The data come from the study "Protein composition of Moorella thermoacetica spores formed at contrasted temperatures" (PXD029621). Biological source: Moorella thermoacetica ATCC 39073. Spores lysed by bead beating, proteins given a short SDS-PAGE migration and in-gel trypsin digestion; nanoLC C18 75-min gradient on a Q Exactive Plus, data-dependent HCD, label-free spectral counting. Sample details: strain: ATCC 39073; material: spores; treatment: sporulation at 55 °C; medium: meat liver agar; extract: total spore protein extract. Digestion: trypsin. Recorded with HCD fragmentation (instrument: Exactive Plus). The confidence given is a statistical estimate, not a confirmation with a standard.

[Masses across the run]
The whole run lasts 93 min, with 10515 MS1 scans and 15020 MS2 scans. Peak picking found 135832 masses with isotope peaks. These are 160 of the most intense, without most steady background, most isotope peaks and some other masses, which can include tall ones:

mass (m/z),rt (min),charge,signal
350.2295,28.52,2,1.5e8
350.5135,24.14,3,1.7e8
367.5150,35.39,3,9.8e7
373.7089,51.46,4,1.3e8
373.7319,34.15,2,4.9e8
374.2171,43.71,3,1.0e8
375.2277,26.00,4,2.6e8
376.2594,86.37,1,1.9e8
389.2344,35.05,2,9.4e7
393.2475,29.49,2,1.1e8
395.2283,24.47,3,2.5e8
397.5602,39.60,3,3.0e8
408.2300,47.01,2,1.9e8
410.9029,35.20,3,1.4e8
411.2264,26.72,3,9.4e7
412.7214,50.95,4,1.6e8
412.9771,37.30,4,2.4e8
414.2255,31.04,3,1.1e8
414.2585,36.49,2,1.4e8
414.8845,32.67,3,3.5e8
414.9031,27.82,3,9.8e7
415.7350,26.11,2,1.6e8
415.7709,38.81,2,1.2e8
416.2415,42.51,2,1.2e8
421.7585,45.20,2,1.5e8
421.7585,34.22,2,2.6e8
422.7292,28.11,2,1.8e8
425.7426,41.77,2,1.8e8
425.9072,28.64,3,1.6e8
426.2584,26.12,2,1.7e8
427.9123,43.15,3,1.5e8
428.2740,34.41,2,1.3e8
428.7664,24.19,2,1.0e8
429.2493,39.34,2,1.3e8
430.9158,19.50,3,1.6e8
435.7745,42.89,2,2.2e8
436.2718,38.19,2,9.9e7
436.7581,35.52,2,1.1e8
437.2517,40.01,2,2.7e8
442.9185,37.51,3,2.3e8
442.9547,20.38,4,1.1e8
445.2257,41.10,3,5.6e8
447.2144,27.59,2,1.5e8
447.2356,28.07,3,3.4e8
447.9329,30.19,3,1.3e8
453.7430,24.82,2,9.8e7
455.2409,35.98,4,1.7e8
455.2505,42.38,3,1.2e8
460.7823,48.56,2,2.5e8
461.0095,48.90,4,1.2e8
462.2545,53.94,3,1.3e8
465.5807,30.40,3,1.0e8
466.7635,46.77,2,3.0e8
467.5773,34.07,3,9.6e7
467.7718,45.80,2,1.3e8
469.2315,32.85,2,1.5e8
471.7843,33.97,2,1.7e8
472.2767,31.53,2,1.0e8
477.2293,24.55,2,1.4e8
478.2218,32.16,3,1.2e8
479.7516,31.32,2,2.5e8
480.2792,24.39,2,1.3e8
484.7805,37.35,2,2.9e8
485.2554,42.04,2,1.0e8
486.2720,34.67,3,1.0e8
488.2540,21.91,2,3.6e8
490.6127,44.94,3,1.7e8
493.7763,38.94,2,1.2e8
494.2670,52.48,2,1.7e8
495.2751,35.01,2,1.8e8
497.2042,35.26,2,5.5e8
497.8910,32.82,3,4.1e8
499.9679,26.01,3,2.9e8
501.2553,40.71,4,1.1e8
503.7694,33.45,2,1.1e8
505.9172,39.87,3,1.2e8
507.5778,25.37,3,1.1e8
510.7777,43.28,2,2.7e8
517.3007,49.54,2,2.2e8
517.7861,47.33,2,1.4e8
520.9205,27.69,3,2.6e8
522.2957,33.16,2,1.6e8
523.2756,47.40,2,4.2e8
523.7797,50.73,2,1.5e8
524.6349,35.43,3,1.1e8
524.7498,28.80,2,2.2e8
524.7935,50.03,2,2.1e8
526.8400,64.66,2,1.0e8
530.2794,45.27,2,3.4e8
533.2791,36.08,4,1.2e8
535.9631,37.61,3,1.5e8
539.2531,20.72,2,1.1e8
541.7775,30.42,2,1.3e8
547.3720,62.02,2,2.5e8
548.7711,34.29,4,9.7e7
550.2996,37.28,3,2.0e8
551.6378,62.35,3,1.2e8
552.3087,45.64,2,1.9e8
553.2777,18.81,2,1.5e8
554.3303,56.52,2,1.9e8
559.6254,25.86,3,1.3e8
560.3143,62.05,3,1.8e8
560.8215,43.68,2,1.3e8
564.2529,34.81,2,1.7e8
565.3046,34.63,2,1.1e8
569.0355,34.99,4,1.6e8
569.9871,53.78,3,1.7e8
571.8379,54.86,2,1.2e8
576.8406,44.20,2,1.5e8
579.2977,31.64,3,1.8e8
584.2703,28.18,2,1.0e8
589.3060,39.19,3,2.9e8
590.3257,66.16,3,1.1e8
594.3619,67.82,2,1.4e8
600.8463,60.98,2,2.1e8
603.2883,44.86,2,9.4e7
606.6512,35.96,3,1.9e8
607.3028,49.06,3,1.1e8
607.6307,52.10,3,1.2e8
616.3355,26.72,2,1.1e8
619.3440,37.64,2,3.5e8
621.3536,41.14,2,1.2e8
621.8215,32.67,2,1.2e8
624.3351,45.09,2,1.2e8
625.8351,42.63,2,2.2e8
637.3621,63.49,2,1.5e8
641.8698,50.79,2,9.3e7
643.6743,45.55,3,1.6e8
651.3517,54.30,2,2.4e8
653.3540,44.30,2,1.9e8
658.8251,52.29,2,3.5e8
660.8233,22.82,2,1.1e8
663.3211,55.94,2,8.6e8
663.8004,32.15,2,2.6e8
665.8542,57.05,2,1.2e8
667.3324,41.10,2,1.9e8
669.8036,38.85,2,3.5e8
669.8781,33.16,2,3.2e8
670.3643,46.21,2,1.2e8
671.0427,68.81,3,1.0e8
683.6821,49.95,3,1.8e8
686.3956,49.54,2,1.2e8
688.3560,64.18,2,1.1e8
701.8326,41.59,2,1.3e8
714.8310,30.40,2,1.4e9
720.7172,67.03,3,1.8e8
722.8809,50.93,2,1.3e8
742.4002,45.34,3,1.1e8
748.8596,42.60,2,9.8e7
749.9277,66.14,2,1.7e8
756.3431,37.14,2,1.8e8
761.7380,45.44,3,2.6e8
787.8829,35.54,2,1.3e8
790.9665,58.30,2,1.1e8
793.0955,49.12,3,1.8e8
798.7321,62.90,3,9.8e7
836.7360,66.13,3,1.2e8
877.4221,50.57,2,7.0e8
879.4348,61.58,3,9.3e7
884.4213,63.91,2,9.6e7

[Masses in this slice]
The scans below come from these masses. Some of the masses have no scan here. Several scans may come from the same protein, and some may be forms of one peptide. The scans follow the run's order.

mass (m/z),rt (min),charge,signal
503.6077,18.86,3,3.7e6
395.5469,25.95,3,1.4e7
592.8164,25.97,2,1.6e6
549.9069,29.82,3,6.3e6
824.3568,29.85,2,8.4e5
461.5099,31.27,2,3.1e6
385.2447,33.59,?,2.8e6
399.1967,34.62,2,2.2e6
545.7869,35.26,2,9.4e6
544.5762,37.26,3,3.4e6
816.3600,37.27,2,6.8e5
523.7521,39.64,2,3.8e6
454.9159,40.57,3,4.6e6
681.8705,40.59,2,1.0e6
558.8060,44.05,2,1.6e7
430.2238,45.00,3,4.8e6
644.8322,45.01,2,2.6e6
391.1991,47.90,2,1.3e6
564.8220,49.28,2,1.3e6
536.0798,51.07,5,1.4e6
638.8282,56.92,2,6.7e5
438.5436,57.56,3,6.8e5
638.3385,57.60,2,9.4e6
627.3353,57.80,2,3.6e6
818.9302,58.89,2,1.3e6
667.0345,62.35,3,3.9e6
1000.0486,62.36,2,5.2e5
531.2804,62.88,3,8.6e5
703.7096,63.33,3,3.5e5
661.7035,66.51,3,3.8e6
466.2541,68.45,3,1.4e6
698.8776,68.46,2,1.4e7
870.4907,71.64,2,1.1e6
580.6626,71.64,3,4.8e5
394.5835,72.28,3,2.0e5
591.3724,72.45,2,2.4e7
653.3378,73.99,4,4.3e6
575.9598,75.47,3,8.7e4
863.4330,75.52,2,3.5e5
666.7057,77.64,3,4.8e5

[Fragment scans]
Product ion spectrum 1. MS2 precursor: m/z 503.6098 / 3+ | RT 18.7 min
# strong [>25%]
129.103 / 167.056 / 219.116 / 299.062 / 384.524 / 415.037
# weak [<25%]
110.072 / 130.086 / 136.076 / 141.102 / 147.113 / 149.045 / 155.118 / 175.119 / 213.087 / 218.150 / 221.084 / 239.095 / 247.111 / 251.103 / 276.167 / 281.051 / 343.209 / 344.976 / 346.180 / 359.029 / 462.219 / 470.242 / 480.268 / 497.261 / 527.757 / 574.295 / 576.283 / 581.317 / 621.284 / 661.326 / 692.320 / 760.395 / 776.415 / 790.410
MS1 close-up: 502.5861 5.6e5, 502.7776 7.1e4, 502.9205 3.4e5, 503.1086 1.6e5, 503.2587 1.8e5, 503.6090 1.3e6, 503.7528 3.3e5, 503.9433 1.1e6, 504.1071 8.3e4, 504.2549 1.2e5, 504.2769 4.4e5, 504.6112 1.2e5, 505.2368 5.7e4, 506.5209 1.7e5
ID: no confident match

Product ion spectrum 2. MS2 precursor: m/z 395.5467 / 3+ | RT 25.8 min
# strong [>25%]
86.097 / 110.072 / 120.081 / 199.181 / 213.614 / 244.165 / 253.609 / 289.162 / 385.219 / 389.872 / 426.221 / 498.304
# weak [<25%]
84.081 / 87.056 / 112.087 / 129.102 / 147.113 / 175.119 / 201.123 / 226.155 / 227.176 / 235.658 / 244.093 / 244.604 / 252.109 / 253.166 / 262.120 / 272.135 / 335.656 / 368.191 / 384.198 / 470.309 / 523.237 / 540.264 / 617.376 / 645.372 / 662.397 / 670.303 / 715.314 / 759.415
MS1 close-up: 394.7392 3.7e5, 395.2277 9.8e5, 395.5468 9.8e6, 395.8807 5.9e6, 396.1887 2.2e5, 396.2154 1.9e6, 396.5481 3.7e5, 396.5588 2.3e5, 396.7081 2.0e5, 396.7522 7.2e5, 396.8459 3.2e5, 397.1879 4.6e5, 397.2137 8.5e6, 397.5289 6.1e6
ID: LRDIFNHNR
Posterior probability: 0.99
Source protein: M18 family aminopeptidase (Moth_0123, Q2RM77)
Ion assignments: immonium L/I at 86.097; immonium N at 87.056; immonium H at 110.072; immonium R-NH3 at 112.087; immonium F at 120.081; y1 at 175.119; y3++ at 213.614; int. NH at 252.109; b2-NH3 at 253.166; y4-NH3++ at 262.120; y2-NH3 at 272.135; y2 at 289.162; y5-NH3++ at 335.656; b3-NH3 at 368.191; b3 at 385.219; p-NH3+++ at 389.872; y3 at 426.221; a4 at 470.309; b4 at 498.304; y4-NH3 at 523.237; y4 at 540.264; a5 at 617.376; b5 at 645.372; y5-NH3 at 670.303; b6 at 759.415

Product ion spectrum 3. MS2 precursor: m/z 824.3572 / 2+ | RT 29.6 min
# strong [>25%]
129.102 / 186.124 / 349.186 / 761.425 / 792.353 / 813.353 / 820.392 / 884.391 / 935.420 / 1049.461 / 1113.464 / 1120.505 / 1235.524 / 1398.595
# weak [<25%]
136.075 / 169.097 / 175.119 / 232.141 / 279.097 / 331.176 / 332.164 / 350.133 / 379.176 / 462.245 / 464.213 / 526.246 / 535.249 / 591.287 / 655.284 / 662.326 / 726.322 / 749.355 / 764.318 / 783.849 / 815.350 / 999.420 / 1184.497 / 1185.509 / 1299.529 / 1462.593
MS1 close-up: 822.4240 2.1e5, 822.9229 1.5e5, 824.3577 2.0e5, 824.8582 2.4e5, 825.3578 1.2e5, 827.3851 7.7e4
ID: GKYDANDASAEFM(ox)GR
Posterior probability: 0.99
Source protein: M18 family aminopeptidase (Moth_0123, Q2RM77)
Ion assignments: immonium Y at 136.075; b2-NH3 at 169.097; y1 at 175.119; b2 at 186.124; y2 at 232.141; int. YD at 279.097; b3-H2O at 331.176; b3-NH3 at 332.164; b3 at 349.186; int. YDA at 350.133; y3 at 379.176; y4-CH4SO at 462.245; b4 at 464.213; y4 at 526.246; b5 at 535.249; y5-CH4SO at 591.287; y5 at 655.284; y6-CH4SO at 662.326; y6 at 726.322; y7-CH4SO at 749.355; b7 at 764.318; p-CH4SO++ at 792.353; y7 at 813.353; p-H2O++ at 815.350; y8-CH4SO at 820.392; y8 at 884.391; y9-CH4SO at 935.420; y9 at 999.420; y10-CH4SO at 1049.461; y10 at 1113.464; y11-CH4SO at 1120.505; y11 at 1184.497; y11 13C at 1185.509; y12-CH4SO at 1235.524; y12 at 1299.529; y13-CH4SO at 1398.595; y13 at 1462.593

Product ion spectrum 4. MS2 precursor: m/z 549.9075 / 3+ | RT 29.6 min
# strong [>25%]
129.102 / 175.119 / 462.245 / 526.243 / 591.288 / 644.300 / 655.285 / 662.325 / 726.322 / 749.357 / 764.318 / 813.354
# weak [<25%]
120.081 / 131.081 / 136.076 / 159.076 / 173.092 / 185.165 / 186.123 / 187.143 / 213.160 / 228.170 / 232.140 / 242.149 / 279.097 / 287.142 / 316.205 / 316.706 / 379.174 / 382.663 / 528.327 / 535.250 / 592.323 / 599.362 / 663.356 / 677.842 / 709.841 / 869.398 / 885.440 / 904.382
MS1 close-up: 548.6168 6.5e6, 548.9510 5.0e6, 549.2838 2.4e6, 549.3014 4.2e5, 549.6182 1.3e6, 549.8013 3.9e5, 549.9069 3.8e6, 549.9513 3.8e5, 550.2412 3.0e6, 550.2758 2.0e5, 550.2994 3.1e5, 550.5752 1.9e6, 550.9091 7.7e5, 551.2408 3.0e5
Same neutral mass as scan 3, in a different charge state and at about the same time. The peaks in common include scan 3's b7, y1, y2, y3, y4, y5, y6 and y7.
ID: GKYDANDASAEFM(ox)GR
Posterior probability: 0.99
Source protein: M18 family aminopeptidase (Moth_0123, Q2RM77)
Ion assignments: immonium F at 120.081; immonium Y at 136.076; y1 at 175.119; b2 at 186.123; y2 at 232.140; y3 at 379.174; b7++ at 382.663; y4-CH4SO at 462.245; y4 at 526.243; b5 at 535.250; y5-CH4SO at 591.288; y5 at 655.285; y6-CH4SO at 662.325; y6 at 726.322; y7-CH4SO at 749.357; b7 at 764.318; y7 at 813.354; b9-H2O at 904.382

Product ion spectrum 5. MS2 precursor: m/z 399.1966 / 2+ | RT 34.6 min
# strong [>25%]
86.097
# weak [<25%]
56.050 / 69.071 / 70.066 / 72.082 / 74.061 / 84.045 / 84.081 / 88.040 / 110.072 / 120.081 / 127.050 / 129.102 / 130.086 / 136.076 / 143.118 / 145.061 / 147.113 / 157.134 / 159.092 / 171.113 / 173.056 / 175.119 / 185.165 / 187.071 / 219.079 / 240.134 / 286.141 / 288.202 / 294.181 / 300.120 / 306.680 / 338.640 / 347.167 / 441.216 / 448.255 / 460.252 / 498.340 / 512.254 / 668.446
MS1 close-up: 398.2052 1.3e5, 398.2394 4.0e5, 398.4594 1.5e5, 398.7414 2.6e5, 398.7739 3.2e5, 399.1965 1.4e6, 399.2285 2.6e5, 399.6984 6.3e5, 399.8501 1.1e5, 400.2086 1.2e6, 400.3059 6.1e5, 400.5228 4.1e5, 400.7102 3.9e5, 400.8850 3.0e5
ID: DGLAM(ox)FK
Posterior probability: 0.99
Source protein: M18 family aminopeptidase (Moth_0123, Q2RM77)
Ion assignments: immonium K-NH3 at 84.081; immonium L/I at 86.097; a1 at 88.040; immonium F at 120.081; y1-H2O at 129.102; y1-NH3 at 130.086; int. GL-CO at 143.118; a2 at 145.061; y1 at 147.113; int. GL at 171.113; b2 at 173.056; int. AM(ox) at 219.079; b3 at 286.141; y2 at 294.181; y3 at 441.216; y4-CH4SO at 448.255; y4 at 512.254

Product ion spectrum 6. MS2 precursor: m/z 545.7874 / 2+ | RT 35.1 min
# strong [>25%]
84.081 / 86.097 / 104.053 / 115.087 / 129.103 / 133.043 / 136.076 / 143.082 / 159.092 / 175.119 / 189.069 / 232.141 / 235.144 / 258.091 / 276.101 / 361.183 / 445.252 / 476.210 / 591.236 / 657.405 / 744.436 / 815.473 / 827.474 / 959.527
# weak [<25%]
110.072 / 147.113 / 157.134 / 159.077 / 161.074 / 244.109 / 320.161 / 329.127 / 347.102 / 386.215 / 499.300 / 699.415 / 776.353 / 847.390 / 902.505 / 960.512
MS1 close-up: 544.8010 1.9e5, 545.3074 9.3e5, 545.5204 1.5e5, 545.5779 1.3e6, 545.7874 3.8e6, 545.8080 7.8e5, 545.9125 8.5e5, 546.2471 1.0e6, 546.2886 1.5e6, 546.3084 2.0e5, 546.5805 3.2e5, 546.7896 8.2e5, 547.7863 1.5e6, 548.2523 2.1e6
ID: MGSASIVNVGR
Posterior probability: 0.99
Source protein: M18 family aminopeptidase (Moth_0123, Q2RM77)
Ion assignments: immonium L/I at 86.097; immonium M at 104.053; int. SA at 159.077; a2 at 161.074; y1 at 175.119; b2 at 189.069; y2 at 232.141; b3-H2O at 258.091; b3 at 276.101; b4-H2O at 329.127; y4 at 445.252; y6 at 657.405; y7 at 744.436; y8 at 815.473; y9 at 902.505; y10 at 959.527
Probable co-eluting peptide: AAC(cam)EGWLAGKDDADR, charge 3, m/z 545.58; its peaks: b2 at 143.082; y3 at 361.183; y4 at 476.210; y5 at 591.236; y7 at 776.353; y8 at 847.390

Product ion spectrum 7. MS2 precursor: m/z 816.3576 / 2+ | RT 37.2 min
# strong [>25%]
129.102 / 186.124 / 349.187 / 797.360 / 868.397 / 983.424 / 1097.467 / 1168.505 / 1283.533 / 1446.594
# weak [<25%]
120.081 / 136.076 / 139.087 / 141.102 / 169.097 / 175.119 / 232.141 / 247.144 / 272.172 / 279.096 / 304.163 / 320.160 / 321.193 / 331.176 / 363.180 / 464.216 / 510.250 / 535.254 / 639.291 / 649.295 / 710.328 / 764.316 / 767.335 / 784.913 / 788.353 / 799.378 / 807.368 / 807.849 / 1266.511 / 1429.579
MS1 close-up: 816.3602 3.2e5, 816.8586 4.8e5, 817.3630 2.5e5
Compared with scan 3, this peptide measures about 16.00 Da lighter. Shared peaks include scan 3's b2, b3, b4, b5, b7, y1 and y2. Shifted by that mass: that scan's y3 to 363.180, y4 to 510.250, y5 to 639.291, y6 to 710.328, y7 to 797.360.
ID: GKYDANDASAEFMGR
Posterior probability: 0.99
Source protein: M18 family aminopeptidase (Moth_0123, Q2RM77)
Ion assignments: immonium F at 120.081; immonium Y at 136.076; b2-NH3 at 169.097; y1 at 175.119; b2 at 186.124; y2 at 232.141; int. YD at 279.096; a3 at 321.193; b3-H2O at 331.176; b3 at 349.187; y3 at 363.180; b4 at 464.216; y4 at 510.250; b5 at 535.254; y5 at 639.291; b6 at 649.295; y6 at 710.328; b7 at 764.316; y7 at 797.360; p-NH3++ at 807.849; y8 at 868.397; y9 at 983.424; y10 at 1097.467; y11 at 1168.505; y12-NH3 at 1266.511; y12 at 1283.533; y13-NH3 at 1429.579; y13 at 1446.594

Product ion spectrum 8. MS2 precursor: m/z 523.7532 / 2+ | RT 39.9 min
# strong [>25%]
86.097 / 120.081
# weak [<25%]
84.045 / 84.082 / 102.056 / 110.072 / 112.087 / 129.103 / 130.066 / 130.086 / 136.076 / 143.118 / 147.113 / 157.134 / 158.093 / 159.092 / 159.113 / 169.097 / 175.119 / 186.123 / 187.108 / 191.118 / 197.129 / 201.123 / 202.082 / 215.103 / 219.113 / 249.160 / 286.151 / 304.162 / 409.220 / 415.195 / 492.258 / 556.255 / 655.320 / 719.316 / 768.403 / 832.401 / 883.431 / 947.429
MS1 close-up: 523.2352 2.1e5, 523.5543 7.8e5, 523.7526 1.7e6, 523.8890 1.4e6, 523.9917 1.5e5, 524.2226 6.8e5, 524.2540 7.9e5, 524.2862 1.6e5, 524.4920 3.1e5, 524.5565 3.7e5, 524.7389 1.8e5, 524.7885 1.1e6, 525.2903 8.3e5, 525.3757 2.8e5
ID: VDIYM(ox)AYR
Posterior probability: 0.99
Source protein: M18 family aminopeptidase (Moth_0123, Q2RM77)
Ion assignments: immonium L/I at 86.097; immonium R-NH3 at 112.087; immonium Y at 136.076; y1-NH3 at 158.093; y1 at 175.119; a2 at 187.108; b2 at 215.103; y3 at 409.220; y4-CH4SO at 492.258; y4 at 556.255; y5-CH4SO at 655.320; y5 at 719.316; y6-CH4SO at 768.403; y6 at 832.401; y7-CH4SO at 883.431; y7 at 947.429

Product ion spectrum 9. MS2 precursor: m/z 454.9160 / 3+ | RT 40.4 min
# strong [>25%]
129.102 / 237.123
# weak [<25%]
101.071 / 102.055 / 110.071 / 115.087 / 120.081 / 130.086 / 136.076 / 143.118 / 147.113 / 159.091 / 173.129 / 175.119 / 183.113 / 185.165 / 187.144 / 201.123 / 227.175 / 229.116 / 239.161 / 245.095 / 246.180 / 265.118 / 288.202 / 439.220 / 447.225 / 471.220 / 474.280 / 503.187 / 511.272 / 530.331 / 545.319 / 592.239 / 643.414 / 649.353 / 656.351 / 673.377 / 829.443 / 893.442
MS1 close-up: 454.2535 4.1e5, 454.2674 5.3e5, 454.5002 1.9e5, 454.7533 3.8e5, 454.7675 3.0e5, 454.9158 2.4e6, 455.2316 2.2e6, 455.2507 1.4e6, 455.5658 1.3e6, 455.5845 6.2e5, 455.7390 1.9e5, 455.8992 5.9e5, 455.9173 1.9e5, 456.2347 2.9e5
ID: LDLKPM(ox)PLYEK
Posterior probability: 0.99
Source protein: M18 family aminopeptidase (Moth_0123, Q2RM77)
Ion assignments: immonium E at 102.055; y1-H2O at 129.102; y1-NH3 at 130.086; immonium Y at 136.076; y1 at 147.113; a2 at 201.123; b2 at 229.116; y3 at 439.220; y7++ at 447.225; y8++ at 511.272; y5 at 649.353; y7-CH4SO at 829.443; y7 at 893.442

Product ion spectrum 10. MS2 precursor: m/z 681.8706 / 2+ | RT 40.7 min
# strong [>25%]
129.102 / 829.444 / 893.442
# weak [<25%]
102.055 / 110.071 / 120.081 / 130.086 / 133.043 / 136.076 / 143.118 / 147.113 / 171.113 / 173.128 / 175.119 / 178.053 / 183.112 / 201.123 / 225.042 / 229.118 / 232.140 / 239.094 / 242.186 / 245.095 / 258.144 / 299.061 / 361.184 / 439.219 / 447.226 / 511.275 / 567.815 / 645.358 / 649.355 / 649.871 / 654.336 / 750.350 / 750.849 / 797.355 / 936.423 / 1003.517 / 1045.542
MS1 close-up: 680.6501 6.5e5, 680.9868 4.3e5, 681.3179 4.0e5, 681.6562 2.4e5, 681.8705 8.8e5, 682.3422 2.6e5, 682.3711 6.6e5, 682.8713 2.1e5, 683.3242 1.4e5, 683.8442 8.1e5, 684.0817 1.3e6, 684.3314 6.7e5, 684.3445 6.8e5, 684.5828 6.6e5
The same neutral mass as scan 9, in a different charge state and at about the same time. Recurring here: that scan's b2, y1, y3, y5, y7, y7++ and y8++.
ID: LDLKPM(ox)PLYEK
Posterior probability: 0.99
Source protein: M18 family aminopeptidase (Moth_0123, Q2RM77)
Ion assignments: immonium E at 102.055; y1-H2O at 129.102; y1-NH3 at 130.086; immonium Y at 136.076; y1 at 147.113; a2 at 201.123; b2 at 229.118; y2-H2O at 258.144; y3 at 439.219; y7++ at 447.226; y8++ at 511.275; y9++ at 567.815; y5 at 649.355; p-CH4SO++ at 649.871; y7-CH4SO at 829.444; y7 at 893.442

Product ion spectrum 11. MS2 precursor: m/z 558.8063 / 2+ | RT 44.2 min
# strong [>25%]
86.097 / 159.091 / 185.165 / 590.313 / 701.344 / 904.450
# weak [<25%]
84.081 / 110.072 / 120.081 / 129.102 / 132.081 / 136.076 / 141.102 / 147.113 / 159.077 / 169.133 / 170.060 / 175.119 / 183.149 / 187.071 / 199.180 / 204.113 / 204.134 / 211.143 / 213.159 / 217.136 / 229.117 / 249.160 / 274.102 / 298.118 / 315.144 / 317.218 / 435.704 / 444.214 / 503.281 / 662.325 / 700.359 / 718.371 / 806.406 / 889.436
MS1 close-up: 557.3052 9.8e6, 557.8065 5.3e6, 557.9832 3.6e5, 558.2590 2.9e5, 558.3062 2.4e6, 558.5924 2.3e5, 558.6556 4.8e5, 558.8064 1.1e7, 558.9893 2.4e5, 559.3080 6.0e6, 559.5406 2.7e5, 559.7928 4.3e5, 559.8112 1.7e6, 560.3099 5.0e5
ID: VIWQSGELGK
Posterior probability: 0.99
Source protein: M18 family aminopeptidase (Moth_0123, Q2RM77)
Ion assignments: immonium K-NH3 at 84.081; immonium L/I at 86.097; y1-H2O at 129.102; y1 at 147.113; int. GE-CO at 159.077; immonium W at 159.091; a2 at 185.165; int. GE at 187.071; y2 at 204.134; b2 at 213.159; int. SGE at 274.102; int. WQ at 315.144; y3 at 317.218; y8-NH3++ at 444.214; y5 at 503.281; y6 at 590.313; y7-H2O at 700.359; y7-NH3 at 701.344; y7 at 718.371; y8 at 904.450

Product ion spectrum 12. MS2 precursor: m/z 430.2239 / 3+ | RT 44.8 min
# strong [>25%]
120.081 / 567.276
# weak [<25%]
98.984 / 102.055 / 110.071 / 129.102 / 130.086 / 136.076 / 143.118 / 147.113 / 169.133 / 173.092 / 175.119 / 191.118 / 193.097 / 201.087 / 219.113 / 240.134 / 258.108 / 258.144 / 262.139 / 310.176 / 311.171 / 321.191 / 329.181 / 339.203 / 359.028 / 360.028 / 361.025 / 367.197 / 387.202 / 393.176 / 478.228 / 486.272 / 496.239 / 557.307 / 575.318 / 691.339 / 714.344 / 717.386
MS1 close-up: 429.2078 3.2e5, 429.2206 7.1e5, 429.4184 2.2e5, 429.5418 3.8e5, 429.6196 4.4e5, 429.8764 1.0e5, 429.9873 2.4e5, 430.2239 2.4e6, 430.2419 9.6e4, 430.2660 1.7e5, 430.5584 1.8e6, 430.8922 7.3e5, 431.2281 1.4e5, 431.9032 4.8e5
ID: EKVFAFAEGYK
Posterior probability: 0.99
Source protein: M18 family aminopeptidase (Moth_0123, Q2RM77)
Ion assignments: a1 at 102.055; immonium F at 120.081; y1-H2O at 129.102; y1-NH3 at 130.086; immonium Y at 136.076; y1 at 147.113; int. AE-CO at 173.092; int. FA-CO at 191.118; int. AE at 201.087; int. FA at 219.113; b2-H2O at 240.134; int. AEG at 258.108; b2 at 258.144; y2 at 310.176; b3-H2O at 339.203; y3 at 367.197; y4-H2O at 478.228; b4-H2O at 486.272; y4 at 496.239; b5-H2O at 557.307; y5 at 567.276; b5 at 575.318; y6 at 714.344

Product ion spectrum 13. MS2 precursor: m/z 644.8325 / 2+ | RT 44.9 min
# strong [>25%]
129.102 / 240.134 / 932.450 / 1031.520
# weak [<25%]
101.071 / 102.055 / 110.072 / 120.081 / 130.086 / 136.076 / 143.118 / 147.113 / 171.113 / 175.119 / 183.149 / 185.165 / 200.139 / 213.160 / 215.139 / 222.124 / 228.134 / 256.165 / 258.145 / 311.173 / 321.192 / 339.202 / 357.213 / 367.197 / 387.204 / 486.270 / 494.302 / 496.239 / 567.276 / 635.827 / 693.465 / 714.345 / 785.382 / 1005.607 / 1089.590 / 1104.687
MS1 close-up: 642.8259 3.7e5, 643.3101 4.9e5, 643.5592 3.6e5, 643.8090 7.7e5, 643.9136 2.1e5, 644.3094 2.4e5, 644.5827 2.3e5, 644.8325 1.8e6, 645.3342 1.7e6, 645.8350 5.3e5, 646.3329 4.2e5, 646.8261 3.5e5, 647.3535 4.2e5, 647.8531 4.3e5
Same neutral mass as scan 12, in a different charge state and at about the same time. Shared peaks include scan 12's b2, y1, y3, y4, y5 and y6.
ID: EKVFAFAEGYK
Posterior probability: 0.99
Source protein: M18 family aminopeptidase (Moth_0123, Q2RM77)
Ion assignments: a1 at 102.055; immonium F at 120.081; y1-H2O at 129.102; y1-NH3 at 130.086; immonium Y at 136.076; y1 at 147.113; b2-H2O at 240.134; b2 at 258.145; b3-H2O at 339.202; b3 at 357.213; y3 at 367.197; b4-H2O at 486.270; y4 at 496.239; y5 at 567.276; p-H2O++ at 635.827; y6 at 714.345; y7 at 785.382; y8 at 932.450; y9 at 1031.520

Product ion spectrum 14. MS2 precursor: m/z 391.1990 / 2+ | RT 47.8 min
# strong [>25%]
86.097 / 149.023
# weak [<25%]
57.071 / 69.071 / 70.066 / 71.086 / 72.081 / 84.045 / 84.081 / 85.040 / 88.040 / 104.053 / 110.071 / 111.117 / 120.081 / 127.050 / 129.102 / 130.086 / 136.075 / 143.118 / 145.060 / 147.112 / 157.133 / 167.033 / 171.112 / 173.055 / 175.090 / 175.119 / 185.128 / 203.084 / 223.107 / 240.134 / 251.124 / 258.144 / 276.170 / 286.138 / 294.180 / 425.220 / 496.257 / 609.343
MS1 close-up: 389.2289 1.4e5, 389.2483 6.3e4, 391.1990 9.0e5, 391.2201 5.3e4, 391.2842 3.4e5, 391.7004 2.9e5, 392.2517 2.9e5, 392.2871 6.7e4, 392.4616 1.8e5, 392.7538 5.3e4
Against scan 5, this peptide measures about 16.00 Da lighter. Shared peaks include scan 5's b2, b3, y1 and y2. Moved by the same mass: that scan's y3 to 425.220, y4 to 496.257.
ID: DGLAMFK
Posterior probability: 0.99
Source protein: M18 family aminopeptidase (Moth_0123, Q2RM77)
Ion assignments: immonium K-NH3 at 84.081; immonium L/I at 86.097; a1 at 88.040; immonium M at 104.053; immonium F at 120.081; y1-H2O at 129.102; y1-NH3 at 130.086; int. GL-CO at 143.118; a2 at 145.060; y1 at 147.112; int. LA-CO at 157.133; int. GL at 171.112; b2 at 173.055; int. AM-CO at 175.090; int. LA at 185.128; int. AM at 203.084; a3 at 258.144; y2-H2O at 276.170; b3 at 286.138; y2 at 294.180; y3 at 425.220; y4 at 496.257; y5 at 609.343

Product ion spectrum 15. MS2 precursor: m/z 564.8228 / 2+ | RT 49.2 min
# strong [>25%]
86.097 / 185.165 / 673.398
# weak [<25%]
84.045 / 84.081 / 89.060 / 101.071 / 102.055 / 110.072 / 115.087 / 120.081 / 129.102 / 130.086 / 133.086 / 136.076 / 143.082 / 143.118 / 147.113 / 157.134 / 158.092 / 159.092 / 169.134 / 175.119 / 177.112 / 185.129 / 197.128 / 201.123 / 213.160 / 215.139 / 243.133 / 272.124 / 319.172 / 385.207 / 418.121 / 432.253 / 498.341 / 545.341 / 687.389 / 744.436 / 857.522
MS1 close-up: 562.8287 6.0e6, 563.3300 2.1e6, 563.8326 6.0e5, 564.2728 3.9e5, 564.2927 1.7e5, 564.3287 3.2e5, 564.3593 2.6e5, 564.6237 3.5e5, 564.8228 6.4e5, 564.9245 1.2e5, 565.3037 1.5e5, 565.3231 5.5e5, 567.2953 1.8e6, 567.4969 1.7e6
ID: AAELAGAILSGR
Posterior probability: 0.99
Source protein: ATP-dependent helicase/deoxyribonuclease subunit B (addB, Q2RL78)
Ion assignments: immonium E-H2O at 84.045; immonium L/I at 86.097; immonium E at 102.055; a2 at 115.087; b2 at 143.082; int. LA-CO at 157.134; y1-NH3 at 158.092; y1 at 175.119; int. LA at 185.129; int. LS at 201.123; int. EL-CO at 215.139; int. EL at 243.133; b3 at 272.124; y3 at 319.172; b4 at 385.207; y4 at 432.253; y5 at 545.341; y7 at 673.398; y8 at 744.436; y9 at 857.522

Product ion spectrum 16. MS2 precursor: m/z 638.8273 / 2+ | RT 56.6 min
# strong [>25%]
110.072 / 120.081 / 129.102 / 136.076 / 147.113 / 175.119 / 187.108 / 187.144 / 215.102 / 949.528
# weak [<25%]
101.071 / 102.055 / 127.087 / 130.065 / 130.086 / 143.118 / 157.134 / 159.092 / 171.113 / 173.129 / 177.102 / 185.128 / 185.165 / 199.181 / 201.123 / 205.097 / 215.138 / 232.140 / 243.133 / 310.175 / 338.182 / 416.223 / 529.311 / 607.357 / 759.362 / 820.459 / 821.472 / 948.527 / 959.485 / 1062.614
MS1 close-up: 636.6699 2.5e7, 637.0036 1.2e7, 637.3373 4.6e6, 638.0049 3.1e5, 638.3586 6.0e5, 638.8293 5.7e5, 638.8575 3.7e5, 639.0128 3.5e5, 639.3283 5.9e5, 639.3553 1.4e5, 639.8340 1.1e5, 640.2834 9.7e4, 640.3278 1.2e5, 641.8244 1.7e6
ID: GFISLN(deam)DIPSGR
Posterior probability: 0.95
Source protein: M18 family aminopeptidase (Moth_0123, Q2RM77)
Ion assignments: immonium F at 120.081; y1 at 175.119; a2 at 177.102; b2 at 205.097; y2 at 232.140; y4 at 416.223; y5 at 529.311; y7 at 759.362; y9 at 959.485

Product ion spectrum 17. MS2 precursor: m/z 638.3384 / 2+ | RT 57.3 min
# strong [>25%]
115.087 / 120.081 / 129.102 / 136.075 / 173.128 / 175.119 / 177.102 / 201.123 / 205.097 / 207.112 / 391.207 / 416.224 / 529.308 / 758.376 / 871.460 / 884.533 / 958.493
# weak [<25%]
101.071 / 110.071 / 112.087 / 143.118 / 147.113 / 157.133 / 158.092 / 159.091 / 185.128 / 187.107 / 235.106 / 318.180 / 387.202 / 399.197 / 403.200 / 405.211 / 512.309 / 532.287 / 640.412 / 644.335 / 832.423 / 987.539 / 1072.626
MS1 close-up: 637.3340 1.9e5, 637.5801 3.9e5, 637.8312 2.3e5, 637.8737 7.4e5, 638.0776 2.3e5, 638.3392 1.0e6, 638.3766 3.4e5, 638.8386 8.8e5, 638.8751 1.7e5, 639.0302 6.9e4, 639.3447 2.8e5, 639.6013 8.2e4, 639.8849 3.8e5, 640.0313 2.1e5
Relative to scan 16, this peptide measures about 0.98 Da lighter. The peaks in common include that scan's b2, y1, y4 and y5. Moved by the same mass: that scan's y7 to 758.376, y9 to 958.493.
ID: GFISLNDIPSGR
Posterior probability: 0.99
Source protein: M18 family aminopeptidase (Moth_0123, Q2RM77)
Ion assignments: immonium R-NH3 at 112.087; immonium F at 120.081; y1-NH3 at 158.092; int. IS-CO at 173.128; y1 at 175.119; a2 at 177.102; int. IS at 201.123; b2 at 205.097; b3 at 318.180; b4-H2O at 387.202; y4-NH3 at 399.197; b4 at 405.211; y4 at 416.224; y5 at 529.308; y6 at 644.335; y7 at 758.376; y8 at 871.460; y9 at 958.493

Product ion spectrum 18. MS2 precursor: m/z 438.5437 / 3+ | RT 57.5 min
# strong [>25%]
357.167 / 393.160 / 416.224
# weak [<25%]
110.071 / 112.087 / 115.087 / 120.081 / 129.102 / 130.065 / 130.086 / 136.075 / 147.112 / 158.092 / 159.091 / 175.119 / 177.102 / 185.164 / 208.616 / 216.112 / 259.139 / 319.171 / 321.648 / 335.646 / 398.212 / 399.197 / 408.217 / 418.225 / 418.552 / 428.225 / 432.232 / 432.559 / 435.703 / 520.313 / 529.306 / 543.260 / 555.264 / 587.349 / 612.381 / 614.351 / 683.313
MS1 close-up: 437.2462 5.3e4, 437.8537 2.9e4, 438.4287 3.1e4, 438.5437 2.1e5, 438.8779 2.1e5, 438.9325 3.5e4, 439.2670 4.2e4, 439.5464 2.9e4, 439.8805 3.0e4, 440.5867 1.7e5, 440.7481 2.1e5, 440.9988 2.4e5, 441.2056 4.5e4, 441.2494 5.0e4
ID: GFISLNDIPSGR, carrying a calcium ion in place of two protons (+37.947 Da) at an undetermined site
Posterior probability: 0.40
Source protein: M18 family aminopeptidase (Moth_0123, Q2RM77), if the peptide is right
Ion assignments: immonium R-NH3 at 112.087; immonium F at 120.081; y1-NH3 at 158.092; y1 at 175.119; a2 at 177.102; y4++ at 208.616; y3 at 319.171; y4-H2O at 398.212; y4-NH3 at 399.197; y4 at 416.224; y5 at 529.306; y10++ at 555.264

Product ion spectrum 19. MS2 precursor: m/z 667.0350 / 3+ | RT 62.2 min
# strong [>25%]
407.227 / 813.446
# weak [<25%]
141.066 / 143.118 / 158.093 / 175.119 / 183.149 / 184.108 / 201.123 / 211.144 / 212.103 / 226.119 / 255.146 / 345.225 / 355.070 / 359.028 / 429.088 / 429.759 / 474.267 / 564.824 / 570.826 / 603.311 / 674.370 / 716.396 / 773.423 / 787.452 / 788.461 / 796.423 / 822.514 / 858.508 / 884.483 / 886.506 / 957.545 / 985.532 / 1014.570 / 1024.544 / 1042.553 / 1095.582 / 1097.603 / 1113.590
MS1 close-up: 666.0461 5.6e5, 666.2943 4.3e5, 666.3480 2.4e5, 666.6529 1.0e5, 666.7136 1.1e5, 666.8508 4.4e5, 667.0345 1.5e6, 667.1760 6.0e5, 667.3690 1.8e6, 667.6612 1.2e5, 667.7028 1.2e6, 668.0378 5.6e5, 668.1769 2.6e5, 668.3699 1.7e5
ID: DKVM(ox)LLGIAGTAPLEEGIR
Posterior probability: 0.99
Source protein: M18 family aminopeptidase (Moth_0123, Q2RM77)
Ion assignments: y1-NH3 at 158.093; y1 at 175.119; int. PL-CO at 183.149; int. PL at 211.144; b2-H2O at 226.119; y3 at 345.225; y7++ at 407.227; y4 at 474.267; b5 at 603.311; b6 at 716.396; b7 at 773.423; y7-NH3 at 796.423; y7 at 813.446; b8-CH4SO at 822.514; a8 at 858.508; y8 at 884.483; b8 at 886.506; b9 at 957.545; y9 at 985.532; b10 at 1014.570; y10-H2O at 1024.544; y10 at 1042.553; y11-H2O at 1095.582; b11-H2O at 1097.603; y11 at 1113.590

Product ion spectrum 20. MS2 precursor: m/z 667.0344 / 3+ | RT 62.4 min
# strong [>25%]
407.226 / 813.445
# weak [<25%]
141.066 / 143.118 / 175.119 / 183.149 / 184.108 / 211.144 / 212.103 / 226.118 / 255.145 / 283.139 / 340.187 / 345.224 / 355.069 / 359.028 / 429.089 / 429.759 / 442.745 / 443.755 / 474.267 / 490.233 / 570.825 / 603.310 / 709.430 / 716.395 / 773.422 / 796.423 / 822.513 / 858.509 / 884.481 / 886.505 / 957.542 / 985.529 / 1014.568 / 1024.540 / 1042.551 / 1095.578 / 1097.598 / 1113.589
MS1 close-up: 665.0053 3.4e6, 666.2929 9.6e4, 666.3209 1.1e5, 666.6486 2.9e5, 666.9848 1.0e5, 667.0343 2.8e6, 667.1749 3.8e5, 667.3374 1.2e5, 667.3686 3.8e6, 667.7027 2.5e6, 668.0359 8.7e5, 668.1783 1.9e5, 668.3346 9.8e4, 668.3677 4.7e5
The same precursor as scan 19 and at about the same time. The peaks in common include scan 19's y3, y4, y7, y7++, y8, y9, y10 and y11.
ID: DKVM(ox)LLGIAGTAPLEEGIR
Posterior probability: 0.99
Source protein: M18 family aminopeptidase (Moth_0123, Q2RM77)
Ion assignments: y1 at 175.119; int. PL-CO at 183.149; int. PL at 211.144; b2-H2O at 226.118; int. PLE at 340.187; y3 at 345.224; y7++ at 407.226; y8++ at 442.745; b8++ at 443.755; y4 at 474.267; b4 at 490.233; b5 at 603.310; b6 at 716.395; b7 at 773.422; y7-NH3 at 796.423; y7 at 813.445; a8 at 858.509; y8 at 884.481; b8 at 886.505; b9 at 957.542; y9 at 985.529; b10 at 1014.568; y10-H2O at 1024.540; y10 at 1042.551; y11-H2O at 1095.578; b11-H2O at 1097.598; y11 at 1113.589

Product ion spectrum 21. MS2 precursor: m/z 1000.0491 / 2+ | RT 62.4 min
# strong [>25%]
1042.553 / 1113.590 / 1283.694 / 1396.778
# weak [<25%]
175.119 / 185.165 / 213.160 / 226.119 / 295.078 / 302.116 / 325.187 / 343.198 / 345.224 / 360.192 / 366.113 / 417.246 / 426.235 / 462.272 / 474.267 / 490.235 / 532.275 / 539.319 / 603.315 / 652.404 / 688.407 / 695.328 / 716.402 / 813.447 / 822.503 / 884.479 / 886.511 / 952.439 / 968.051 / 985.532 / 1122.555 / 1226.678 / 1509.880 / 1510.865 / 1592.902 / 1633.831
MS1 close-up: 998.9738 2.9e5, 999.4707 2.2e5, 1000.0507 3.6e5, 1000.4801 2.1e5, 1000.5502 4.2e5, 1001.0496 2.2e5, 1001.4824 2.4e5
The same neutral mass as scan 19, at another charge and at about the same time. Recurring here: that scan's y1, y3, y4, y7, y8, y9, y10 and y11.
ID: DKVM(ox)LLGIAGTAPLEEGIR
Posterior probability: 0.99
Source protein: M18 family aminopeptidase (Moth_0123, Q2RM77)
Ion assignments: y1 at 175.119; b2-H2O at 226.119; b3-H2O at 325.187; b3 at 343.198; y3 at 345.224; b4-CH4SO at 426.235; y4 at 474.267; b4 at 490.235; b5-CH4SO at 539.319; b5 at 603.315; b6-CH4SO at 652.404; a6 at 688.407; b6 at 716.402; y7 at 813.447; b8-CH4SO at 822.503; y8 at 884.479; b8 at 886.511; p-CH4SO++ at 968.051; y9 at 985.532; y10 at 1042.553; y11 at 1113.590; y12 at 1226.678; b13 at 1283.694; b14 at 1396.778; y15 at 1509.880; y16-CH4SO at 1592.902
Probable co-eluting peptide: M(ox)M(ox)APVLEQLAADYDGNVK, charge 2, m/z 998.97; its peaks: b2 at 295.078; b3 at 366.113; y4 at 417.246; y5 at 532.275; y9 at 952.439

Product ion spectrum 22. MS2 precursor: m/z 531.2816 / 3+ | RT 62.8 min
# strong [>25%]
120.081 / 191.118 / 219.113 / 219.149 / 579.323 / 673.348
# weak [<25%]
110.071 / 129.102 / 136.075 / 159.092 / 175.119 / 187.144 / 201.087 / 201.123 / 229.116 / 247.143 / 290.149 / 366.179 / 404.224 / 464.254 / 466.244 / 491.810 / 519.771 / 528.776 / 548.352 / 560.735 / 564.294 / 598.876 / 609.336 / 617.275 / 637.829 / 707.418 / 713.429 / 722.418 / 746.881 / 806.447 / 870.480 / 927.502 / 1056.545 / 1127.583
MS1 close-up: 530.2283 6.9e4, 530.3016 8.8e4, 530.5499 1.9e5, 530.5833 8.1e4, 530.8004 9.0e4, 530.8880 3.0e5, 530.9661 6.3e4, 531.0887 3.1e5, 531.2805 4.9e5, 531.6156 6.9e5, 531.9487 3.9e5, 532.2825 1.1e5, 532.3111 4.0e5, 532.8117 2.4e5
ID: VFAFAEGYKGFLSR
Posterior probability: 0.99
Source protein: M18 family aminopeptidase (Moth_0123, Q2RM77)
Ion assignments: immonium F at 120.081; immonium Y at 136.075; y1 at 175.119; int. FA-CO at 191.118; int. AE at 201.087; int. LS at 201.123; int. FA at 219.113; a2 at 219.149; b2 at 247.143; int. AFA at 290.149; int. FAF at 366.179; y8++ at 464.254; y9-H2O++ at 519.771; y9++ at 528.776; y10++ at 564.294; y5 at 579.323; y11++ at 637.829; y12++ at 673.348; y6 at 707.418; y13++ at 746.881; y7 at 870.480; y8 at 927.502; y9 at 1056.545; y10 at 1127.583

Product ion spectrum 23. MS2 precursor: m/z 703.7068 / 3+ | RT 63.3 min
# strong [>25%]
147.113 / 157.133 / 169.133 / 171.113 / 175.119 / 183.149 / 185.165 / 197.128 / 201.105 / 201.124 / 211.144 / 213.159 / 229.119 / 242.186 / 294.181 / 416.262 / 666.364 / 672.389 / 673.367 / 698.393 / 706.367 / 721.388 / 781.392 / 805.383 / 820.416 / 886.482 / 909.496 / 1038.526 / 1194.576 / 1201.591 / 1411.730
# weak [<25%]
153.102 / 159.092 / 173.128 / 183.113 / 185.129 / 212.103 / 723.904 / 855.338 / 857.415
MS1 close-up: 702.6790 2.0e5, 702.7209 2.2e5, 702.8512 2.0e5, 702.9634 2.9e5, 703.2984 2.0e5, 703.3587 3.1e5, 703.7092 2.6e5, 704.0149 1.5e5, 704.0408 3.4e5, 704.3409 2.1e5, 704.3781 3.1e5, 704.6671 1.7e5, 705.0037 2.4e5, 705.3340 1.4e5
Against scan 10, the neutral mass is about 746.37 Da heavier. Shared peaks include scan 10's b2 and y1. Moved by the same mass, divided by the ion's charge: that scan's y7++ to 820.416 (y14++ here).
ID: LDLKPMPLYEKDGLAMFK
Posterior probability: 0.99
Source protein: M18 family aminopeptidase (Moth_0123, Q2RM77)
Ion assignments: y1 at 147.113; a2 at 201.124; b2 at 229.119; y2 at 294.181; y6 at 666.364; b6 at 698.393; y12++ at 706.367; y7 at 781.392; y14++ at 820.416; y9 at 1038.526; y10 at 1201.591; y12 at 1411.730

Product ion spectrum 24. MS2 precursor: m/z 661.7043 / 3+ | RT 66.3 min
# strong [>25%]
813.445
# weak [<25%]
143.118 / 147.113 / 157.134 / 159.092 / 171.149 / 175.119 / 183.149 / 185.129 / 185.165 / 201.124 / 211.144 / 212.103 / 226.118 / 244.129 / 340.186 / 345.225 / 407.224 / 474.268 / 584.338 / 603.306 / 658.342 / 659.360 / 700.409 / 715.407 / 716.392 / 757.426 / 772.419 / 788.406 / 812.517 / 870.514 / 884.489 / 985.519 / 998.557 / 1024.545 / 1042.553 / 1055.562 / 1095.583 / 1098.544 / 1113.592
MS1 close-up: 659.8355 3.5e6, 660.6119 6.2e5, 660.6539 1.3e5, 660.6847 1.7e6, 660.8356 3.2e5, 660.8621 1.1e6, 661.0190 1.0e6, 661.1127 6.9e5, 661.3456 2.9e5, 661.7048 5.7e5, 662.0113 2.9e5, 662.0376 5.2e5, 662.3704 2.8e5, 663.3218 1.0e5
Compared with scan 20, the neutral mass is about 15.99 Da lighter. The peaks in common include scan 20's y3, y4, y7, y7++, y8, y9, y10 and y11. Shifted by that mass: that scan's b6 to 700.409, b7 to 757.426, b8 to 870.514, b10 to 998.557.
ID: DKVMLLGIAGTAPLEEGIR
Posterior probability: 0.99
Source protein: M18 family aminopeptidase (Moth_0123, Q2RM77)
Ion assignments: int. IA-CO at 157.134; y1 at 175.119; int. PL-CO at 183.149; int. IA at 185.129; int. PL at 211.144; b2-H2O at 226.118; b2 at 244.129; int. PLE at 340.186; y3 at 345.225; y7++ at 407.224; y4 at 474.268; y5 at 603.306; b6 at 700.409; y6 at 716.392; b7 at 757.426; y7 at 813.445; b8 at 870.514; y8 at 884.489; y9 at 985.519; b10 at 998.557; y10-H2O at 1024.545; y10 at 1042.553; y11-H2O at 1095.583; y11 at 1113.592

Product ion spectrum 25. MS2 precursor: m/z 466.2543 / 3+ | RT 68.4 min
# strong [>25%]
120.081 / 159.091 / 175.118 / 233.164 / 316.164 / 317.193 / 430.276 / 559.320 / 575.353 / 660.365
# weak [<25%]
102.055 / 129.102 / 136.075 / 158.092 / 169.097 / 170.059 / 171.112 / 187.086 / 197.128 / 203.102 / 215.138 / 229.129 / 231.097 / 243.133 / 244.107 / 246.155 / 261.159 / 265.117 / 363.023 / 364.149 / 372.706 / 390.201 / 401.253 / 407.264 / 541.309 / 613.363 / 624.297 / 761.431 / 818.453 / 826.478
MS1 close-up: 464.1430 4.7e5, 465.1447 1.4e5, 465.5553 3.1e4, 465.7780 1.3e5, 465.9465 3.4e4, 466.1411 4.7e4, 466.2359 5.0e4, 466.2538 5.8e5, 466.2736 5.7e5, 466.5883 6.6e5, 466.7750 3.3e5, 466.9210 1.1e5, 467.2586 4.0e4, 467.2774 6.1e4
ID: FLEYALTELAAR
Posterior probability: 0.99
Source protein: M18 family aminopeptidase (Moth_0123, Q2RM77)
Ion assignments: immonium E at 102.055; immonium F at 120.081; immonium Y at 136.075; y1-NH3 at 158.092; y1 at 175.118; int. LT-H2O at 197.128; int. TE-CO at 203.102; int. LT at 215.138; y2-NH3 at 229.129; int. TE at 231.097; a2 at 233.164; int. LE at 243.133; y2 at 246.155; b2 at 261.159; y3 at 317.193; int. EYA at 364.149; b3 at 390.201; y4 at 430.276; y5-H2O at 541.309; y5 at 559.320; b5 at 624.297; y6 at 660.365; y8-H2O at 826.478

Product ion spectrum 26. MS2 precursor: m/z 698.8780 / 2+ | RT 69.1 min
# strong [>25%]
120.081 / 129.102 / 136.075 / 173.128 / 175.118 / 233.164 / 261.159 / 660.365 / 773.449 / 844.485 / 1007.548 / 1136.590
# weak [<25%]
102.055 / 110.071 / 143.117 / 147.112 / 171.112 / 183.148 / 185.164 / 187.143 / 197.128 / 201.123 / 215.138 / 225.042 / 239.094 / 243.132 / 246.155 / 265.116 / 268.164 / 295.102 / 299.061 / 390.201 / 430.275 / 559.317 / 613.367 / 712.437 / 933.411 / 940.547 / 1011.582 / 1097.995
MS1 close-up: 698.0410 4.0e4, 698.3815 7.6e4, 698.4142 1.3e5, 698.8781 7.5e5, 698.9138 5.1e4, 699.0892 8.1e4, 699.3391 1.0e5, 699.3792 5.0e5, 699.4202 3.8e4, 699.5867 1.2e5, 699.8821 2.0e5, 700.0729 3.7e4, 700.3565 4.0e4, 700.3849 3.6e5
Same neutral mass as scan 25, in a different charge state. The peaks in common include scan 25's b2, b3, y1, y2, y4, y5 and y6.
ID: FLEYALTELAAR
Posterior probability: 0.99
Source protein: M18 family aminopeptidase (Moth_0123, Q2RM77)
Ion assignments: immonium E at 102.055; immonium F at 120.081; immonium Y at 136.075; y1 at 175.118; int. LT-CO at 187.143; int. LT-H2O at 197.128; int. LT at 215.138; a2 at 233.164; int. LE at 243.132; y2 at 246.155; b2 at 261.159; b3 at 390.201; y4 at 430.275; y5 at 559.317; y6 at 660.365; y7 at 773.449; y8 at 844.485; y9 at 1007.548; y10 at 1136.590

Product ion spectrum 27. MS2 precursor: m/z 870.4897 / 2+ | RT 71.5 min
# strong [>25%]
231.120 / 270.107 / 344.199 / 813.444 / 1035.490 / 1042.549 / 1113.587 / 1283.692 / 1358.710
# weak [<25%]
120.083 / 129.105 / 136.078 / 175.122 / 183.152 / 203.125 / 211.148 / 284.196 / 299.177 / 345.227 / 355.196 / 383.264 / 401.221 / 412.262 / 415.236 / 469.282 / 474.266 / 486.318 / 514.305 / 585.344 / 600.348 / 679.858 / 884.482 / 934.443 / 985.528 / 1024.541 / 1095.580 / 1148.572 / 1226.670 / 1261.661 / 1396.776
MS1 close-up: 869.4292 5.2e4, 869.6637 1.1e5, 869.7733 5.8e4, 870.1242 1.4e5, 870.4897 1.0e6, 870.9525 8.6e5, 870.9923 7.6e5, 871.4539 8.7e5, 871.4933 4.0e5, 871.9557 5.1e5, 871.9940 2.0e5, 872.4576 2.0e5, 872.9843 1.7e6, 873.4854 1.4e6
Against scan 24, the neutral mass is about 243.13 Da lighter. The peaks in common include scan 24's y3, y4, y7, y8, y9, y10 and y11. Shifted by that mass: that scan's b7 to 514.305 (b5 here).
ID: VMLLGIAGTAPLEEGIR
Posterior probability: 0.99
Source protein: M18 family aminopeptidase (Moth_0123, Q2RM77)
Ion assignments: int. LLG at 284.196; b3 at 344.199; y3 at 345.227; int. MLLG at 415.236; y4 at 474.266; b5 at 514.305; y7 at 813.444; y8 at 884.482; y9 at 985.528; y10-H2O at 1024.541; y10 at 1042.549; y11-H2O at 1095.580; y11 at 1113.587; y12 at 1226.670; y13 at 1283.692; y14 at 1396.776
Probable co-eluting peptide: DGPLPLITSC(cam)SPGWIK, charge 2, m/z 870.96; its peaks: b3 at 270.107; y5 at 600.348; y8 at 934.443; y9 at 1035.490; y10 at 1148.572; y11 at 1261.661; y12 at 1358.710

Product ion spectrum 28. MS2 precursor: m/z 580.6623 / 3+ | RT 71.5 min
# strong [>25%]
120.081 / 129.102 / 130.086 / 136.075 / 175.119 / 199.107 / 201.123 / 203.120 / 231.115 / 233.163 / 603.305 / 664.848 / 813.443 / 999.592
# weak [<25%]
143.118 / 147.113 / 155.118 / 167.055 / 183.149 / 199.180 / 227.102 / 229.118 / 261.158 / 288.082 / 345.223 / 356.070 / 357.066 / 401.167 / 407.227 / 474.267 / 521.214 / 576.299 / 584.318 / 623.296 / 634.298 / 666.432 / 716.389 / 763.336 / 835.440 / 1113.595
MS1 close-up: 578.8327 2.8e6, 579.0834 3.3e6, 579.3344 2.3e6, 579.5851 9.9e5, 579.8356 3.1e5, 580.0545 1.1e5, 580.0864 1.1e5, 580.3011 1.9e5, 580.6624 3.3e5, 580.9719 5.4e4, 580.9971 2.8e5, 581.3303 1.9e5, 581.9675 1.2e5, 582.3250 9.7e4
The same neutral mass as scan 27, in a different charge state and at about the same time. The peaks in common include scan 27's y3, y4, y7 and y11.
ID: VMLLGIAGTAPLEEGIR
Posterior probability: 0.99
Source protein: M18 family aminopeptidase (Moth_0123, Q2RM77)
Ion assignments: y1 at 175.119; a2 at 203.120; b2 at 231.115; y3 at 345.223; y7++ at 407.227; y4 at 474.267; y5 at 603.305; y6 at 716.389; y7 at 813.443; y11 at 1113.595

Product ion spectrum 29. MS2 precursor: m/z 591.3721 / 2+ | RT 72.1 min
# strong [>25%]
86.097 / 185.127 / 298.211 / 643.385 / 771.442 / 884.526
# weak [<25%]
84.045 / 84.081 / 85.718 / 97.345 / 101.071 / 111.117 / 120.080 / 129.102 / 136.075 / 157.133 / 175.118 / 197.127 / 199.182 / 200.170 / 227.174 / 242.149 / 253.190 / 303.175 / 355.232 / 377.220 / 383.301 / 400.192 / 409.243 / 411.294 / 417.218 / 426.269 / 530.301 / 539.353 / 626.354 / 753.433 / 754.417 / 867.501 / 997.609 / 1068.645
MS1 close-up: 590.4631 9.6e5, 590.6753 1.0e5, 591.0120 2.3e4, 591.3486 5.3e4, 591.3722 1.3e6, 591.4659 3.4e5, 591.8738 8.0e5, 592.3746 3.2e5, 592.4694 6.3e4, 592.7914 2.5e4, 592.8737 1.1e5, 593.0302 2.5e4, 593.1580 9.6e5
ID: LAILQLLNQR
Posterior probability: 0.99
Source protein: M18 family aminopeptidase (Moth_0123, Q2RM77)
Ion assignments: immonium Q-NH3 at 84.045; immonium L/I at 86.097; immonium Q at 101.071; a2 at 157.133; y1 at 175.118; b2 at 185.127; int. IL at 227.174; int. LQ at 242.149; b3 at 298.211; y2 at 303.175; int. ILQ at 355.232; a4 at 383.301; y3-NH3 at 400.192; b4 at 411.294; y3 at 417.218; int. AILQ at 426.269; y4 at 530.301; b5 at 539.353; y5-NH3 at 626.354; y5 at 643.385; y6-NH3 at 754.417; y6 at 771.442; y7-NH3 at 867.501; y7 at 884.526; y8 at 997.609; y9 at 1068.645

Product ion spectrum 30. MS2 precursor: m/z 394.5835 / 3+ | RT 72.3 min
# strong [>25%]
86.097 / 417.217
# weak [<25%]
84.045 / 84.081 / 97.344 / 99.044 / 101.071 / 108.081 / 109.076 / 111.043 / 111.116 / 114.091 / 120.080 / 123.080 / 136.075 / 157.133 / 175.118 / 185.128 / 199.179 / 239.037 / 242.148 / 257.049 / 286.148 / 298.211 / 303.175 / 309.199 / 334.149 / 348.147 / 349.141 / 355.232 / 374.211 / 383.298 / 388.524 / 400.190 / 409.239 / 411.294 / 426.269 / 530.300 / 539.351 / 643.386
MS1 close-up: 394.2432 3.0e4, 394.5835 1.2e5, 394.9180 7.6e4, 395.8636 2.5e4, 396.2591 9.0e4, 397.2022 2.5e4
The same neutral mass as scan 29, in a different charge state and at about the same time. The peaks in common include scan 29's b3, b4, b5, y1, y2, y3, y4 and y5.
ID: LAILQLLNQR
Posterior probability: 0.99
Source protein: M18 family aminopeptidase (Moth_0123, Q2RM77)
Ion assignments: immonium Q-NH3 at 84.045; immonium L/I at 86.097; immonium Q at 101.071; a2 at 157.133; y1 at 175.118; b2 at 185.128; int. LQ at 242.148; y2-NH3 at 286.148; b3 at 298.211; y2 at 303.175; int. ILQ at 355.232; a4 at 383.298; y3-NH3 at 400.190; b4 at 411.294; y3 at 417.217; int. AILQ at 426.269; y4 at 530.300; b5 at 539.351; y5 at 643.386

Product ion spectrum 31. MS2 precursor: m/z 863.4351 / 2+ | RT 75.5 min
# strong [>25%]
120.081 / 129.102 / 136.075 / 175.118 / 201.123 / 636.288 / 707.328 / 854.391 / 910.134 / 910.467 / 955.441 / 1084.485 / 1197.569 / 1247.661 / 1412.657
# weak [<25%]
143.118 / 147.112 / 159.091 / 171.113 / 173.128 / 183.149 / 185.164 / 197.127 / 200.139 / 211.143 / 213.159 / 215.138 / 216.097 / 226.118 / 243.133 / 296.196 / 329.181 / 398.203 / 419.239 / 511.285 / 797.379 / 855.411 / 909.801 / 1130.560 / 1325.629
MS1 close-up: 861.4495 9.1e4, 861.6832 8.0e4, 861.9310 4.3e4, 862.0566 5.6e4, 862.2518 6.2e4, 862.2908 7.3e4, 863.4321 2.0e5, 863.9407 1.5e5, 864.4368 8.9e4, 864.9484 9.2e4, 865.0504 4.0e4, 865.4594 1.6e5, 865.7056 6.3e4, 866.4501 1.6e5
ID: LSISQLETFAGC(cam)PFR
Posterior probability: 0.99
Source protein: ATP-dependent helicase/deoxyribonuclease subunit B (addB, Q2RL78)
Ion assignments: immonium F at 120.081; a2 at 173.128; y1 at 175.118; b2 at 201.123; int. LE-CO at 215.138; int. SQ at 216.097; int. LE at 243.133; b3-H2O at 296.196; int. ISQ at 329.181; y3 at 419.239; b5-H2O at 511.285; y5 at 636.288; y6 at 707.328; y7 at 854.391; y8 at 955.441; y9 at 1084.485; b11-NH3 at 1130.560; y10 at 1197.569; y11 at 1325.629; y12 at 1412.657

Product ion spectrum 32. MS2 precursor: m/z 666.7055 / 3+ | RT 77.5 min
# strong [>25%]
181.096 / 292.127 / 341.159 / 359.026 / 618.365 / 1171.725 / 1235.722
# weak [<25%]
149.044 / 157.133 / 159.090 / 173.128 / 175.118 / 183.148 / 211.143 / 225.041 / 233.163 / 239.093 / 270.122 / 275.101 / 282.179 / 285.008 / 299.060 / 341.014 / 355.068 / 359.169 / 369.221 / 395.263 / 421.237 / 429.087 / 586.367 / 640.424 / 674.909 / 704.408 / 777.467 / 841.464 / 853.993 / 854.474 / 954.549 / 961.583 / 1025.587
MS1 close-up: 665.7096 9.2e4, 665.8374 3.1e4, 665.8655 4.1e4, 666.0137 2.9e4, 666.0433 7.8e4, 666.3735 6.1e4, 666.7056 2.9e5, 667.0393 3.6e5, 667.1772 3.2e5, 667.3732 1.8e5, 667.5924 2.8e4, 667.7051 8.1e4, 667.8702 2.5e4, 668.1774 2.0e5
ID: YQWTALPLALHGVIM(ox)LR
Posterior probability: 0.99
Source protein: M18 family aminopeptidase (Moth_0123, Q2RM77)
Ion assignments: immonium W at 159.090; y1 at 175.118; b2-NH3 at 275.101; int. ALP at 282.179; b2 at 292.127; int. WTA-H2O at 341.159; int. WTA at 359.169; int. ALPL at 395.263; y7++ at 421.237; y11-CH4SO++ at 586.367; y11++ at 618.365; y12++ at 674.909; y6 at 704.408; y7-CH4SO at 777.467; y7 at 841.464; y15++ at 853.993; y8 at 954.549; y9-CH4SO at 961.583; y9 at 1025.587; y11-CH4SO at 1171.725; y11 at 1235.722

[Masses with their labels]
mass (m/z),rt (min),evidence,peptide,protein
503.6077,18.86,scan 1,unassigned,-
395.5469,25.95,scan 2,LRDIFNHNR,M18 family aminopeptidase (Q2RM77)
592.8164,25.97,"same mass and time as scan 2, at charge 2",LRDIFNHNR,M18 family aminopeptidase (Q2RM77)
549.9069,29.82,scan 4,GKYDANDASAEFM(ox)GR,M18 family aminopeptidase (Q2RM77)
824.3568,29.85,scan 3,GKYDANDASAEFM(ox)GR,M18 family aminopeptidase (Q2RM77)
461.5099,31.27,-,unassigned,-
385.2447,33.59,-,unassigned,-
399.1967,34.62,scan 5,DGLAM(ox)FK,M18 family aminopeptidase (Q2RM77)
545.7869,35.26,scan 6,MGSASIVNVGR,M18 family aminopeptidase (Q2RM77)
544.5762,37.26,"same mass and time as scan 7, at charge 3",GKYDANDASAEFMGR,M18 family aminopeptidase (Q2RM77)
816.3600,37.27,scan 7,GKYDANDASAEFMGR,M18 family aminopeptidase (Q2RM77)
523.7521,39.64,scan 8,VDIYM(ox)AYR,M18 family aminopeptidase (Q2RM77)
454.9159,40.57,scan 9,LDLKPM(ox)PLYEK,M18 family aminopeptidase (Q2RM77)
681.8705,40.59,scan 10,LDLKPM(ox)PLYEK,M18 family aminopeptidase (Q2RM77)
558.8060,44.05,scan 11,VIWQSGELGK,M18 family aminopeptidase (Q2RM77)
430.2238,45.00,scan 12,EKVFAFAEGYK,M18 family aminopeptidase (Q2RM77)
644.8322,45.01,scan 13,EKVFAFAEGYK,M18 family aminopeptidase (Q2RM77)
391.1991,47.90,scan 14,DGLAMFK,M18 family aminopeptidase (Q2RM77)
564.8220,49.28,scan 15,AAELAGAILSGR,addB
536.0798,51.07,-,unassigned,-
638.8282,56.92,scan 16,GFISLN(deam)DIPSGR,M18 family aminopeptidase (Q2RM77)
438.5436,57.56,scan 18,"GFISLNDIPSGR and a calcium ion in place of two protons (+37.947 Da), position not fixed by the fragments (only a guess)","M18 family aminopeptidase (Q2RM77), if the peptide is right"
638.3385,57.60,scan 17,GFISLNDIPSGR,M18 family aminopeptidase (Q2RM77)
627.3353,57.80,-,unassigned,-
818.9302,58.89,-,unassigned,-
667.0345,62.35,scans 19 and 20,DKVM(ox)LLGIAGTAPLEEGIR,M18 family aminopeptidase (Q2RM77)
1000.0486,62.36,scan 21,DKVM(ox)LLGIAGTAPLEEGIR,M18 family aminopeptidase (Q2RM77)
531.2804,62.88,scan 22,VFAFAEGYKGFLSR,M18 family aminopeptidase (Q2RM77)
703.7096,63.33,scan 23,LDLKPMPLYEKDGLAMFK,M18 family aminopeptidase (Q2RM77)
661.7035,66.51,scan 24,DKVMLLGIAGTAPLEEGIR,M18 family aminopeptidase (Q2RM77)
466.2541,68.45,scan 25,FLEYALTELAAR,M18 family aminopeptidase (Q2RM77)
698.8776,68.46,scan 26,FLEYALTELAAR,M18 family aminopeptidase (Q2RM77)
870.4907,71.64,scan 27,VMLLGIAGTAPLEEGIR,M18 family aminopeptidase (Q2RM77)
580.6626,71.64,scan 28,VMLLGIAGTAPLEEGIR,M18 family aminopeptidase (Q2RM77)
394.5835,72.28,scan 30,LAILQLLNQR,M18 family aminopeptidase (Q2RM77)
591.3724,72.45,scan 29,LAILQLLNQR,M18 family aminopeptidase (Q2RM77)
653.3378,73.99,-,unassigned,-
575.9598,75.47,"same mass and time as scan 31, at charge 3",LSISQLETFAGC(cam)PFR,addB
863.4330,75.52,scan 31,LSISQLETFAGC(cam)PFR,addB
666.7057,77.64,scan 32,YQWTALPLALHGVIM(ox)LR,M18 family aminopeptidase (Q2RM77)

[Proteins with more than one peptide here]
- Scans 2, 3, 4, 5, 6, 7, 8, 9, 10, 11, 12, 13, 14, 16, 17, 19, 20, 21, 22, 23, 24, 25, 26, 27, 28, 29, 30 and 32: 16 peptides of M18 family aminopeptidase (Moth_0123, Q2RM77). These scans cover residues 33-48, 67-78, 92-110, 121-138, 148-164, 230-239, 320-342, 388-421 and 461-468 of its 476 residues. Scan 18 may belong here too.
- Scans 15 and 31: 2 peptides of ATP-dependent helicase/deoxyribonuclease subunit B (addB, Q2RL78). These scans cover residues 777-791 and 1082-1093 of its 1151 residues.